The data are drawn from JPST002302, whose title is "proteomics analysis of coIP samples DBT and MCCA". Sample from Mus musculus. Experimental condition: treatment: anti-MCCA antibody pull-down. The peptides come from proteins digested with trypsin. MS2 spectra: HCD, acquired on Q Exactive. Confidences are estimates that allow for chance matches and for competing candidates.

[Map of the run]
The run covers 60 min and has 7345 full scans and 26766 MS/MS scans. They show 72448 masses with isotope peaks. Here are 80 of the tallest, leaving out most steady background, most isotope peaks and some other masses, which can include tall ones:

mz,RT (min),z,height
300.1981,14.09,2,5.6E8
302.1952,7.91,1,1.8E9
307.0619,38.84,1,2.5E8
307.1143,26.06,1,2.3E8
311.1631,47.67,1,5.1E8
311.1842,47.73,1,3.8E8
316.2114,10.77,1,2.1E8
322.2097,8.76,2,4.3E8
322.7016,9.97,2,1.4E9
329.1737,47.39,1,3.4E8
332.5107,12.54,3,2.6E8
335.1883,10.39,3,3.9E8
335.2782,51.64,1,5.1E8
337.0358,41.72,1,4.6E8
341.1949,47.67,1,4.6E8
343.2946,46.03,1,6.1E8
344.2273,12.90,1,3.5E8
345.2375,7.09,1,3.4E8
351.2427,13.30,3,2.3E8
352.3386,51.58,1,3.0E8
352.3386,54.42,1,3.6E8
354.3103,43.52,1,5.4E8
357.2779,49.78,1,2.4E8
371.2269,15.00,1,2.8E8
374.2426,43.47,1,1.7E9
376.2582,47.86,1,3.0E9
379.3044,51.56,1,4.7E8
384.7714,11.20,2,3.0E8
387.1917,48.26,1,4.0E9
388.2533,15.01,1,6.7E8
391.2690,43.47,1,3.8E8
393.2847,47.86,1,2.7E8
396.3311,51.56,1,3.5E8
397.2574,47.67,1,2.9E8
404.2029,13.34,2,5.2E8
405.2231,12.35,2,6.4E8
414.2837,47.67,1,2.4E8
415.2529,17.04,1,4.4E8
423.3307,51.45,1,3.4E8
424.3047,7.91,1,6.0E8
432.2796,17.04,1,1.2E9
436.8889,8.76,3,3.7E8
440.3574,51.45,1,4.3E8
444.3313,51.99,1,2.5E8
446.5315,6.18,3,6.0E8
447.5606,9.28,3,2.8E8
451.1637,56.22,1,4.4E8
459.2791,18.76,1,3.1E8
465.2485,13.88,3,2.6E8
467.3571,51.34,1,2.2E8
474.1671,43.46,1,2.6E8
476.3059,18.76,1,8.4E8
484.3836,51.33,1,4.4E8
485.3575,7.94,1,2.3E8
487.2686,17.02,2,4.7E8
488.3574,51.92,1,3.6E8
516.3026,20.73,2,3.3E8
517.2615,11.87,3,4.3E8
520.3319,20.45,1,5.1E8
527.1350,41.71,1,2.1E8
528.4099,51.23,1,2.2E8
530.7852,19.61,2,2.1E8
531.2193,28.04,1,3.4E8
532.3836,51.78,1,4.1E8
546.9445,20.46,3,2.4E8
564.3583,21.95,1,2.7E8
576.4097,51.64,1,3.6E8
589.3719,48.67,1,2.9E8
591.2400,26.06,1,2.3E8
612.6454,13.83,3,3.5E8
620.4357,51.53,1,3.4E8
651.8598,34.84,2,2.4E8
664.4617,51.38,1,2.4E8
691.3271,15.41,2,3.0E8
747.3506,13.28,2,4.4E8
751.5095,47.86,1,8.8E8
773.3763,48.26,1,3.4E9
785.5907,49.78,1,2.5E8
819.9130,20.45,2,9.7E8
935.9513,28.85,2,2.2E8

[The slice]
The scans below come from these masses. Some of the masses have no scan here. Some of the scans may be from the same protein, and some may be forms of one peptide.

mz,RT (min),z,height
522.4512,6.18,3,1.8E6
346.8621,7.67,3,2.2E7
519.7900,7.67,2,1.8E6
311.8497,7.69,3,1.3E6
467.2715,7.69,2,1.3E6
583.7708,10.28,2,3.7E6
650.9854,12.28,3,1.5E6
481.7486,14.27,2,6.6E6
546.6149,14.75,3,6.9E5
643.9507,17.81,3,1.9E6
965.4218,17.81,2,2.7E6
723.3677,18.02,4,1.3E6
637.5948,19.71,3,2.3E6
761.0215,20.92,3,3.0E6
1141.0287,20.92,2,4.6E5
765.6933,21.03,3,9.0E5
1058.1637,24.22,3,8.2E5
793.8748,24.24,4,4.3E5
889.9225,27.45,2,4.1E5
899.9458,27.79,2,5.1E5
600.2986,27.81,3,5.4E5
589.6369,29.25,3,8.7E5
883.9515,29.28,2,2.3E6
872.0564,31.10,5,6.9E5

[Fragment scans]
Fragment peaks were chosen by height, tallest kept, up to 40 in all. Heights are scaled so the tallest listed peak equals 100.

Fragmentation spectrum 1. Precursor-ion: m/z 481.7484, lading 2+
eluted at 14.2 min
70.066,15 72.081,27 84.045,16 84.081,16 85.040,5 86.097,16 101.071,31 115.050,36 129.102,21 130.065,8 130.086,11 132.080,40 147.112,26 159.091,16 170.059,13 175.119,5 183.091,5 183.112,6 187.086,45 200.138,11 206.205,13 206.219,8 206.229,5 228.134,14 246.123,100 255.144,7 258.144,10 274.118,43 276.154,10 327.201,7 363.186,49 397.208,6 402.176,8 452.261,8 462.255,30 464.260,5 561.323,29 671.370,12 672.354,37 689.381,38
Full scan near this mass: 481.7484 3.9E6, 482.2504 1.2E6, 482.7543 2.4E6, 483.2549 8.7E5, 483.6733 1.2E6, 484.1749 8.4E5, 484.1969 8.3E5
Peptide candidates: {"SWQVVSEK": 0.99}
Protein: Titin (Ttn, A2ASS6)
Ion assignments:
72.081	immonium V
84.045	immonium E-H2O
84.081	immonium K-NH3
101.071	immonium Q
129.102	y1-H2O
130.086	y1-NH3
147.112	y1
159.091	immonium W
200.138	internal QV-CO
228.134	internal QV
246.123	a2
258.144	y2-H2O
274.118	b2
276.154	y2
327.201	internal QVV
363.186	y3
402.176	b3
462.255	y4
561.323	y5
671.370	y6-H2O
672.354	y6-NH3
689.381	y6

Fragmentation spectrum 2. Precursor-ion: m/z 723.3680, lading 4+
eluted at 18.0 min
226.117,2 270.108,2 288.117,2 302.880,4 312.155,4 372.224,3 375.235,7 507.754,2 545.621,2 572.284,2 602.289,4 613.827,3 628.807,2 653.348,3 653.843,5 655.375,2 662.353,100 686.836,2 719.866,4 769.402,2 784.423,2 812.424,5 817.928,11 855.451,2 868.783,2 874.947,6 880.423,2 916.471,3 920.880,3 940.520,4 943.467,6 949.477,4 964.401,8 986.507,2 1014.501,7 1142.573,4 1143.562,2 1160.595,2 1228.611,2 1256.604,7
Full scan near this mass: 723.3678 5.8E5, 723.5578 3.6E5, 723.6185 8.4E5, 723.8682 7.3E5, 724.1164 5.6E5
Peptide candidates: {"ASEASRPIMAQNPVDPPGRPEVTDVTR": 0.99}
Protein: Titin (Ttn, A2ASS6)
Ion assignments:
270.108	b3-H2O
288.117	b3
312.155	internal PVD
375.235	y3
507.754	b10 2+
545.621	y15 3+
602.289	b6
613.827	y11 2+
628.807	b12 2+
653.348	y12-H2O 2+
653.843	y12-NH3 2+
662.353	y12 2+
719.866	y13 2+
769.402	y14 2+
812.424	b8
817.928	y15 2+
874.947	y16 2+
916.471	y8
943.467	b9
986.507	a10
1014.501	b10
1228.611	a12
1256.604	b12

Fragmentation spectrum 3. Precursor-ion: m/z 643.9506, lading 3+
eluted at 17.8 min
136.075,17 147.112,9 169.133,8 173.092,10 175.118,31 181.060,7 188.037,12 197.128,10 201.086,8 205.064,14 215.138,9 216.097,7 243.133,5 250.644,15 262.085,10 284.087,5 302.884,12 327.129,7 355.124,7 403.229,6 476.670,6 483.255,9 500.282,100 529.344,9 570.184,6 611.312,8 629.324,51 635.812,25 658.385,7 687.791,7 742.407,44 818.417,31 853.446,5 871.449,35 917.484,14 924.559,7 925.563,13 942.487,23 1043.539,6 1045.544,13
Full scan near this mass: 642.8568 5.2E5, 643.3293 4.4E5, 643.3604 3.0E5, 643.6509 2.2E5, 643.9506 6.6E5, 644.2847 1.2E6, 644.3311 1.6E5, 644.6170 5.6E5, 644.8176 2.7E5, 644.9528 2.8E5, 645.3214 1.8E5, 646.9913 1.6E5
Peptide candidates: {"GM(ox)SDYSETTAEIEPVER": 0.99}
Protein: Titin (Ttn, A2ASS6)
Ion assignments:
136.075	immonium Y
169.133	internal PV-CO
173.092	internal TA
175.118	y1
197.128	internal PV
201.086	internal AE
205.064	b2
215.138	internal EI-CO
243.133	internal EI
250.644	y4 2+
403.229	y3
483.255	y4-NH3
500.282	y4
570.184	b5
611.312	y5-H2O
629.324	y5
742.407	y6
853.446	y7-H2O
871.449	y7
942.487	y8
1043.539	y9

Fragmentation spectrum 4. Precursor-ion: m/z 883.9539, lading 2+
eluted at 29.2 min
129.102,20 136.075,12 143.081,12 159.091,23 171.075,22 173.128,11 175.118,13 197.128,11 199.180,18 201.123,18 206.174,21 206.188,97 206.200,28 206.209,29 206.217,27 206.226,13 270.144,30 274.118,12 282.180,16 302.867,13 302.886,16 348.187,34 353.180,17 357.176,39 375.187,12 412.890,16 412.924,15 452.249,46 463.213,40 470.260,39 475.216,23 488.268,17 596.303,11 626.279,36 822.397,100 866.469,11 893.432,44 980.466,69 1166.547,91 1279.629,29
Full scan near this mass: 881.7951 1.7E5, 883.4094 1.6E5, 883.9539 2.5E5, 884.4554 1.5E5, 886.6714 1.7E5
Peptide candidates: {"STVSLIWSAPVYDGGSK": 0.99}
Protein: Titin (Ttn, A2ASS6)
Ion assignments:
129.102	y1-H2O
136.075	immonium Y
159.091	immonium W
171.075	b2-H2O
173.128	internal TV-CO
197.128	internal PV
201.123	internal TV
270.144	b3-H2O
274.118	internal WS
348.187	y4
357.176	b4-H2O
375.187	b4
463.213	y5
470.260	b5-H2O
475.216	internal PVYD
488.268	b5
626.279	y6
822.397	y8
893.432	y9
980.466	y10
1166.547	y11
1279.629	y12

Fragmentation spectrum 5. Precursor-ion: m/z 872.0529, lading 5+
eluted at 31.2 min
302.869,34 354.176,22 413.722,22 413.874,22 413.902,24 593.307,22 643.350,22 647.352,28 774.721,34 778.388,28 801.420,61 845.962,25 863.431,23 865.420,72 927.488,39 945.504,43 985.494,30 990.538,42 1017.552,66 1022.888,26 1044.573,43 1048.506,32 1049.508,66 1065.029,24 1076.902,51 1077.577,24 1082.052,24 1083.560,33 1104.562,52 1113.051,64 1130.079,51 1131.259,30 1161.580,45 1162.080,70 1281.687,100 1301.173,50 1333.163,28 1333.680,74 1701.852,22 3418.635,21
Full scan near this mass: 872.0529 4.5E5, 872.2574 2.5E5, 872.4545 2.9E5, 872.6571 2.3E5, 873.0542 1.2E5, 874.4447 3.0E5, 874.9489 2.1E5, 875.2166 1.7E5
Peptide candidates: {"FGVSKPLESVPIVAEHPFVPPSAPTRPEVYYVSANAM(ox)SIR picked at isotope +1": 0.40, "another sequence or form": 0.60}
Protein: Titin (Ttn, A2ASS6), if the peptide is right
Ion assignments:
354.176	y6 2+
593.307	y5
643.350	y6-CH4SO
647.352	internal PIVAEH
774.721	y21 3+
778.388	y7
801.420	y8-CH4SO
845.962	b16 2+
865.420	y8
927.488	b9-H2O
945.504	b9
985.494	y17 2+
1017.552	b19 2+
1044.573	b10
1076.902	b30 3+
1104.562	y30 3+
1113.051	y20 2+
1131.259	b31 3+
1161.580	y21 2+
1162.080	y21 2+ isotope
1301.173	y24-CH4SO 2+
1333.163	y24 2+

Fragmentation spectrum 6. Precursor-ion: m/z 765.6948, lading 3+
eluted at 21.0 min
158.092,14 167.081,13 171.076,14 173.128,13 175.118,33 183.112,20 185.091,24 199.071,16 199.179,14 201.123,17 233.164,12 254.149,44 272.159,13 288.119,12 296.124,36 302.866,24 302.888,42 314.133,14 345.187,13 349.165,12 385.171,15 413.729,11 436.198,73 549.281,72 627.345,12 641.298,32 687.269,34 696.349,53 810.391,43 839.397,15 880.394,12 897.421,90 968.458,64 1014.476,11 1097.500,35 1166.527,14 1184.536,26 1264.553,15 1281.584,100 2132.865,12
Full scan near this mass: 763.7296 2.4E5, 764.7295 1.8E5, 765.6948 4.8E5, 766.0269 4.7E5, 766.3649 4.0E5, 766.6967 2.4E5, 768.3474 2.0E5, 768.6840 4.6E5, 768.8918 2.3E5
Peptide candidates: {"VTAVNAAGNSEPSEASNFISC(pam)R": 0.90}
Protein: Titin (Ttn, A2ASS6)
Ion assignments:
158.092	y1-NH3
167.081	internal PS-H2O
173.128	a2
175.118	y1
183.112	b2-H2O
185.091	internal PS
201.123	b2
254.149	b3-H2O
272.159	b3
288.119	internal SEA
296.124	internal SEP-H2O
314.133	internal SEP
349.165	y2
385.171	internal PSEA
436.198	y3
549.281	y4
627.345	b7
641.298	y11 2+
696.349	y5
810.391	y6
880.394	y7-NH3
897.421	y7
968.458	y8
1014.476	b11
1097.500	y9
1166.527	y10-H2O
1184.536	y10
1264.553	y11-NH3
1281.584	y11

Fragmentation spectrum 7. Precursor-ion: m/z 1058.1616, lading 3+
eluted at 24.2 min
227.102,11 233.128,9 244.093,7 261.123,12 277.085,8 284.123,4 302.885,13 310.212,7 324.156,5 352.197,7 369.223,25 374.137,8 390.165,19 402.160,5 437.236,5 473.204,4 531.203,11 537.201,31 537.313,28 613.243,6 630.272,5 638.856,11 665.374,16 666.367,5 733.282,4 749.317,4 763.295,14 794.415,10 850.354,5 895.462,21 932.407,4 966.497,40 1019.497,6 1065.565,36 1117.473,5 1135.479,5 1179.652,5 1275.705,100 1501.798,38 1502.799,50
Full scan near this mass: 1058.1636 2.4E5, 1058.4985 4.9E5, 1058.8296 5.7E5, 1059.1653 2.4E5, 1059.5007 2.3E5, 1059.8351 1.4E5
Peptide candidates: {"VSAENEYGVGEPYEM(ox)PEPIVATEQPAPPR": 0.90}
Protein: Titin (Ttn, A2ASS6)
Ion assignments:
227.102	internal EP
233.128	internal PY-CO
244.093	internal EN
261.123	internal PY
277.085	internal EM(ox)
284.123	internal GEP
310.212	internal PIV
324.156	internal PEP
352.197	y3-NH3
369.223	y3
374.137	internal EM(ox)P
390.165	internal EPY
402.160	internal SAEN
437.236	internal PEPI
537.201	internal PYEM(ox)
537.313	y5
613.243	b6-NH3
630.272	b6
665.374	y6
763.295	internal PYEM(ox)PE
794.415	y7
850.354	b8
895.462	y8
966.497	y9
1019.497	y18 2+
1065.565	y10
1117.473	b11-H2O
1135.479	b11
1275.705	y12
1501.798	y14
1502.799	y14 isotope

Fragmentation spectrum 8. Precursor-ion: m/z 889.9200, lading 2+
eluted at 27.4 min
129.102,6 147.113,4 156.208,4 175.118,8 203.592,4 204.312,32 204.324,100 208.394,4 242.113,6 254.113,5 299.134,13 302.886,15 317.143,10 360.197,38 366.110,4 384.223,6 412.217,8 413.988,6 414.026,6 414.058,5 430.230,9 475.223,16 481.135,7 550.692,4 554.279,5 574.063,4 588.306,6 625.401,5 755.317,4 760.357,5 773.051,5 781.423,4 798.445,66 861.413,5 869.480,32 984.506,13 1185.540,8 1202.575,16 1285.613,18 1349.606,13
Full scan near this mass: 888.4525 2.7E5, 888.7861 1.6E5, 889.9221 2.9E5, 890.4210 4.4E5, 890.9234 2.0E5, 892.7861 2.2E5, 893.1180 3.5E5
Peptide candidates: {"GSATLM(ox)W(diox)DAPLLDGGAR": 0.90}
Protein: Titin (Ttn, A2ASS6)
Ion assignments:
175.118	y1
299.134	b4-H2O
317.143	b4
360.197	y4
366.110	internal M(ox)W(diox)
412.217	b5-H2O
430.230	b5
475.223	y5
481.135	internal M(ox)W(diox)D
588.306	y6
781.423	y8-NH3
798.445	y8
861.413	y16 2+
869.480	y9
984.506	y10
1185.540	y11-NH3
1202.575	y11
1285.613	y12-CH4SO
1349.606	y12

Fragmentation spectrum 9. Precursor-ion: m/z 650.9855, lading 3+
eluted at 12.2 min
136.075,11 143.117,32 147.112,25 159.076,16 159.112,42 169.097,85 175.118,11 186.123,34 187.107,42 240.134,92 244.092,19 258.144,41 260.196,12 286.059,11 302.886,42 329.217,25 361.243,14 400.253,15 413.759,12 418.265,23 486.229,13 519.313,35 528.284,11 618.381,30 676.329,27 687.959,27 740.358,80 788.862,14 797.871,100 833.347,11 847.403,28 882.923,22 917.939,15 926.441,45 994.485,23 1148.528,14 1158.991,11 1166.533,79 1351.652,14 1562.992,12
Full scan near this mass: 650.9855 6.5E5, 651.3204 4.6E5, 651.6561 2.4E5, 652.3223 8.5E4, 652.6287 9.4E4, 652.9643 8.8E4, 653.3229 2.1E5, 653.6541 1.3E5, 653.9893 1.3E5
Peptide candidates: {"VSAVN(deam)GAGKGDSC(cam)EVTGTIK": 0.99}
Protein: Titin (Ttn, A2ASS6)
Ion assignments:
147.112	y1
159.076	internal SA
159.112	a2
169.097	b2-H2O
186.123	internal GK
187.107	b2
240.134	b3-H2O
244.092	internal N(deam)GA
258.144	b3
260.196	y2
361.243	y3
400.253	y4-H2O
418.265	y4
519.313	y5
618.381	y6
676.329	y13 2+
740.358	y15 2+
788.862	y16-H2O 2+
797.871	y16 2+
847.403	y17 2+
882.923	y18 2+
926.441	y19 2+
994.485	y9
1148.528	y11-H2O
1166.533	y11
1351.652	y13

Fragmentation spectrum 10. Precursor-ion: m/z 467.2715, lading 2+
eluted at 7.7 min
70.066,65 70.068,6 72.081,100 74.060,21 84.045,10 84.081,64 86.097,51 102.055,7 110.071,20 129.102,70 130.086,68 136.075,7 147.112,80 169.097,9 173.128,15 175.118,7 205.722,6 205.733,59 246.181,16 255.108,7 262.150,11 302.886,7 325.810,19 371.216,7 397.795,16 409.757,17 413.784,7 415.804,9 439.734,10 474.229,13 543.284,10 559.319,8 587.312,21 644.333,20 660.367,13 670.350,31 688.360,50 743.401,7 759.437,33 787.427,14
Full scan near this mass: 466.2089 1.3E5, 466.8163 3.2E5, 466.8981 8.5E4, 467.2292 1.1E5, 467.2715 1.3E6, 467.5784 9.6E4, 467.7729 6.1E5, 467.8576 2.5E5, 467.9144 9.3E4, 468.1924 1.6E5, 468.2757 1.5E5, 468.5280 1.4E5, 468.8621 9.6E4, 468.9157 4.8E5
Peptide candidates: {"DRTTLTVK": 0.98}
Protein: Titin (Ttn, A2ASS6)
Ion assignments:
72.081	immonium V
74.060	immonium T
84.081	immonium K-NH3
86.097	immonium L/I
129.102	y1-H2O
130.086	y1-NH3
147.112	y1
246.181	y2
255.108	b2-NH3
409.757	y7 2+
474.229	b4
559.319	a5
587.312	b5
660.367	a6
670.350	b6-H2O
688.360	b6
759.437	a7
787.427	b7

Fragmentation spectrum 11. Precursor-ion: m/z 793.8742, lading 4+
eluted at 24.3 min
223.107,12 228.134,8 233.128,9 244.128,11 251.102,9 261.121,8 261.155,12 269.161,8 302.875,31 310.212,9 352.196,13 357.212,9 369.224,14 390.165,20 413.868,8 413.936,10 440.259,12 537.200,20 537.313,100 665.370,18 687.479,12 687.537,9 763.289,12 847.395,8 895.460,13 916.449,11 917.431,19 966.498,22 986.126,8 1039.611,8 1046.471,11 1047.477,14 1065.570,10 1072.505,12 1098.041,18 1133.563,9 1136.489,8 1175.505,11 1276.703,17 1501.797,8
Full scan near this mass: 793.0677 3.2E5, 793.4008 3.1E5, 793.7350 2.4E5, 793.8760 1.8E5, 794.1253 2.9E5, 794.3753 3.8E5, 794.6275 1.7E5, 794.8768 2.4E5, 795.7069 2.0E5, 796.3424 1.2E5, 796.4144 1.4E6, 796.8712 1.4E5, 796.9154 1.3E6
The same neutral mass as scan 7, in a different charge state and at about the same time. Recurring here: scan 7's y3, y5, y6, y8, y9, y10 and y14.
Peptide candidates: {"VSAENEYGVGEPYEM(ox)PEPIVATEQPAPPR": 0.90}
Protein: Titin (Ttn, A2ASS6)
Ion assignments:
269.161	y5 2+
310.212	internal PIV
352.196	y3-NH3
369.224	y3
390.165	internal EPY
440.259	y4
537.200	internal PYEM(ox)
537.313	y5
665.370	y6
895.460	y8
966.498	y9
1065.570	y10
1501.797	y14

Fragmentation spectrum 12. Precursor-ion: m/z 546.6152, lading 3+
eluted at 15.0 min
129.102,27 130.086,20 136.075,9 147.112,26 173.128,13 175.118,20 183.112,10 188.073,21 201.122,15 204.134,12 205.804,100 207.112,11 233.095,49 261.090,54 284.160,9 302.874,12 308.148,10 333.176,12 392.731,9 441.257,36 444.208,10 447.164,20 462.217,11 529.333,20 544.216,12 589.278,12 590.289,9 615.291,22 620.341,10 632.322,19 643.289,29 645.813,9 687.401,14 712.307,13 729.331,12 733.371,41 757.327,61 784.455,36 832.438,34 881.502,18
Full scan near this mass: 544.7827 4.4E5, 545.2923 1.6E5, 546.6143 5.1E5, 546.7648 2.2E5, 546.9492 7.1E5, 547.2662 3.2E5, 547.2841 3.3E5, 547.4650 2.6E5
Peptide candidates: {"C(cam)R(cit)EPVNPPSAPSVVK": 0.60, "another sequence or form": 0.40}
Protein: Titin (Ttn, A2ASS6), if the peptide is right
Ion assignments:
129.102	y1-H2O
130.086	y1-NH3
147.112	y1
173.128	y3 2+
284.160	internal PSV
392.731	y8 2+
441.257	y9 2+
447.164	b3
529.333	y5
544.216	b4
615.291	a5
643.289	b5
687.401	y7
729.331	a6
757.327	b6
784.455	y8
881.502	y9

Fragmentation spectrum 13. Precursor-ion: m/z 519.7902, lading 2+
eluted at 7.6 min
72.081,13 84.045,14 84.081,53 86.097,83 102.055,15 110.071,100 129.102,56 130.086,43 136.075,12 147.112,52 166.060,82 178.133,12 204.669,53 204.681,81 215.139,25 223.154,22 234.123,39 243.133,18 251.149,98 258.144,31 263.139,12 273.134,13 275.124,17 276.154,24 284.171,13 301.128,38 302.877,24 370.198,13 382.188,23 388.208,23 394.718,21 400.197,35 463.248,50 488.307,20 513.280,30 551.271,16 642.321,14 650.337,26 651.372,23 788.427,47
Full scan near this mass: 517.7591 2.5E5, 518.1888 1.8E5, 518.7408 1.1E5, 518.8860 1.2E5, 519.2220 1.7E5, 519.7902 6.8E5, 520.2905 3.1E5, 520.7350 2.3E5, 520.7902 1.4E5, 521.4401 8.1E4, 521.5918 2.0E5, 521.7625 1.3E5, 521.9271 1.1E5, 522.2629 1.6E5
Peptide candidates: {"IHHYVIEK": 0.99}
Protein: Titin (Ttn, A2ASS6)
Ion assignments:
72.081	immonium V
84.045	immonium E-H2O
84.081	immonium K-NH3
86.097	immonium L/I
102.055	immonium E
110.071	immonium H
129.102	y1-H2O
130.086	y1-NH3
136.075	immonium Y
147.112	y1
215.139	internal IE-CO
223.154	a2
243.133	internal IE
251.149	b2
258.144	y2-H2O
263.139	internal YV
273.134	internal HY-CO
275.124	internal HH
276.154	y2
301.128	internal HY
370.198	b3-H2O
388.208	b3
394.718	y6 2+
400.197	internal HYV
463.248	y7 2+
488.307	y4
513.280	internal HYVI
551.271	b4
650.337	b5
651.372	y5
788.427	y6

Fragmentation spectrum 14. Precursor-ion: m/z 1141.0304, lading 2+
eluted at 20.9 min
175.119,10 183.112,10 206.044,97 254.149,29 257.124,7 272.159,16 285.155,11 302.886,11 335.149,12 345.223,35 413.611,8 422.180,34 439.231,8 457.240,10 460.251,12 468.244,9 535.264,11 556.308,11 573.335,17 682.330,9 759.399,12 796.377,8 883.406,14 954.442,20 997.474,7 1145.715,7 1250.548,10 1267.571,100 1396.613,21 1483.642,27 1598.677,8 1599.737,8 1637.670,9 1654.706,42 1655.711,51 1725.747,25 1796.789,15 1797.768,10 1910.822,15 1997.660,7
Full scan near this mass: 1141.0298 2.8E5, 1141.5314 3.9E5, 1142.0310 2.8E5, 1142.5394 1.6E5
Compared with scan 6, this peptide measures about 14.02 Da lighter. Shared peaks include scan 6's b3 and y1. Shifted by that mass: scan 6's y2 to 335.149, y3 to 422.180, y4 to 535.264, y5 to 682.330, y6 to 796.377.
Peptide candidates: {"VTAVNAAGNSEPSEASNFISC(cam)R": 0.99}
Protein: Titin (Ttn, A2ASS6)
Ion assignments:
175.119	y1
183.112	b2-H2O
254.149	b3-H2O
257.124	internal NAA
272.159	b3
285.155	internal AVN
335.149	y2
422.180	y3
468.244	b5-NH3
535.264	y4
556.308	b6
682.330	y5
796.377	y6
883.406	y7
954.442	y8
1250.548	y11-NH3
1267.571	y11
1396.613	y12
1483.642	y13
1637.670	y15-NH3
1654.706	y15
1655.711	y15 isotope
1725.747	y16
1796.789	y17
1910.822	y18

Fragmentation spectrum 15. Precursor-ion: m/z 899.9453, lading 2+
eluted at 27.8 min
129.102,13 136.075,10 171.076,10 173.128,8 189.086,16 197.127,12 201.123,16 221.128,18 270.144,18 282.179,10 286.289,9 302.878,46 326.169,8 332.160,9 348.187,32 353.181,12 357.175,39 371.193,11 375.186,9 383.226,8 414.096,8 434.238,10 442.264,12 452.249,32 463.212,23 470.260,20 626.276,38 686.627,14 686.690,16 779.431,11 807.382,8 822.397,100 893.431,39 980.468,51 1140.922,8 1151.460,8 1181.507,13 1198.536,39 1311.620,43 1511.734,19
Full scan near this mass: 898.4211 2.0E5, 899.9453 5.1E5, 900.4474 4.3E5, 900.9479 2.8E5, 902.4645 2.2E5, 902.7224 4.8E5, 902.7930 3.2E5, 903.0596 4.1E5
Against scan 4, the neutral mass is about 31.98 Da heavier. The peaks in common include scan 4's b4, y4, y5, y6, y8, y9 and y10. Shifted by that mass: that scan's y11 to 1198.536, y12 to 1311.620.
Peptide candidates: {"STVSLIW(diox)SAPVYDGGSK": 0.90}
Protein: Titin (Ttn, A2ASS6)
Ion assignments:
129.102	y1-H2O
136.075	immonium Y
171.076	b2-H2O
173.128	internal TV-CO
189.086	b2
197.127	internal PV
201.123	internal TV
270.144	b3-H2O
332.160	internal IW(diox)
348.187	y4
357.175	b4-H2O
375.186	b4
463.212	y5
470.260	b5-H2O
626.276	y6
822.397	y8
893.431	y9
980.468	y10
1181.507	y11-NH3
1198.536	y11
1311.620	y12
1511.734	y14

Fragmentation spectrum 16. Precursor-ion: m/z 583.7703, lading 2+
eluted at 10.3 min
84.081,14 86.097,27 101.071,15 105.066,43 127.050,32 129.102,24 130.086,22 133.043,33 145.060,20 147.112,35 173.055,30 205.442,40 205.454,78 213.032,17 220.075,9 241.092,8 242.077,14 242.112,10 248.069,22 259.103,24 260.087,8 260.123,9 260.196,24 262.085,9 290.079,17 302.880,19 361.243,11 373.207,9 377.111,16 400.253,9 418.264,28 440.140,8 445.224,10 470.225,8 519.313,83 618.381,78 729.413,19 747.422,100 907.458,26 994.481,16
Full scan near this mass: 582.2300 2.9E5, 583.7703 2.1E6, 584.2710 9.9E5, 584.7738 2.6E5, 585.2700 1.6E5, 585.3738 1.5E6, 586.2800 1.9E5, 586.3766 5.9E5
Compared with scan 9, this peptide measures about 784.41 Da lighter. Recurring here: scan 9's y1, y2, y3, y4, y5, y6 and y9.
Peptide candidates: {"GDSC(cam)EVTGTIK": 0.99}
Protein: Titin (Ttn, A2ASS6)
Ion assignments:
84.081	immonium K-NH3
86.097	immonium L/I
129.102	y1-H2O
130.086	y1-NH3
133.043	immonium C(cam)
145.060	a2
147.112	y1
173.055	b2
220.075	internal SC(cam)-CO
242.077	b3-H2O
242.112	internal TGT-H2O
248.069	internal SC(cam)
260.087	b3
260.123	internal TGT
260.196	y2
262.085	internal C(cam)E-CO
290.079	internal C(cam)E
361.243	y3
373.207	internal TGTI
377.111	internal SC(cam)E
400.253	y4-H2O
418.264	y4
445.224	y8-H2O 2+
519.313	y5
618.381	y6
729.413	y7-H2O
747.422	y7
907.458	y8
994.481	y9

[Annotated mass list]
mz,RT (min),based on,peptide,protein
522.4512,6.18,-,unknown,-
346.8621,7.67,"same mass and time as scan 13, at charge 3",IHHYVIEK,Ttn
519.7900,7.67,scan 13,IHHYVIEK,Ttn
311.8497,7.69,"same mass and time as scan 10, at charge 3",DRTTLTVK,Ttn
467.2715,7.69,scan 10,DRTTLTVK,Ttn
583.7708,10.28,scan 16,GDSC(cam)EVTGTIK,Ttn
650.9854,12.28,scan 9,VSAVN(deam)GAGKGDSC(cam)EVTGTIK,Ttn
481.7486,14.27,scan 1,SWQVVSEK,Ttn
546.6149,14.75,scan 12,C(cam)R(cit)EPVNPPSAPSVVK (uncertain),"Ttn, if the peptide is right"
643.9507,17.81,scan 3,GM(ox)SDYSETTAEIEPVER,Ttn
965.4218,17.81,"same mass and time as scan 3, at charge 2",GM(ox)SDYSETTAEIEPVER,Ttn
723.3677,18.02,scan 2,ASEASRPIMAQNPVDPPGRPEVTDVTR,Ttn
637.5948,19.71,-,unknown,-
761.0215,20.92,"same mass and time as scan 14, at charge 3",VTAVNAAGNSEPSEASNFISC(cam)R,Ttn
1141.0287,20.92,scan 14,VTAVNAAGNSEPSEASNFISC(cam)R,Ttn
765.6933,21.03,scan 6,VTAVNAAGNSEPSEASNFISC(pam)R,Ttn
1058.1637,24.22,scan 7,VSAENEYGVGEPYEM(ox)PEPIVATEQPAPPR,Ttn
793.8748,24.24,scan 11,VSAENEYGVGEPYEM(ox)PEPIVATEQPAPPR,Ttn
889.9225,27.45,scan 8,GSATLM(ox)W(diox)DAPLLDGGAR,Ttn
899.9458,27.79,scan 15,STVSLIW(diox)SAPVYDGGSK,Ttn
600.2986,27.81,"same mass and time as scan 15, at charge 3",STVSLIW(diox)SAPVYDGGSK,Ttn
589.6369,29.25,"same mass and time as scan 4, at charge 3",STVSLIWSAPVYDGGSK,Ttn
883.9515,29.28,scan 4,STVSLIWSAPVYDGGSK,Ttn
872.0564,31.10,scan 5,FGVSKPLESVPIVAEHPFVPPSAPTRPEVYYVSANAM(ox)SIR picked at isotope +1 (only a guess),"Ttn, if the peptide is right"

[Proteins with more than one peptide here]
- Scans 1, 2, 3, 4, 6, 7, 8, 9, 10, 11, 13, 14, 15 and 16: 11 peptides of Titin (Ttn, A2ASS6). These scans cover residues 30117-30136, 30252-30276, 30283-30290, 30311-30339, 30490-30497, 30715-30758, 31104-31125 and 31213-31229 of its 35213 residues. Scans 5 and 12 may belong here too.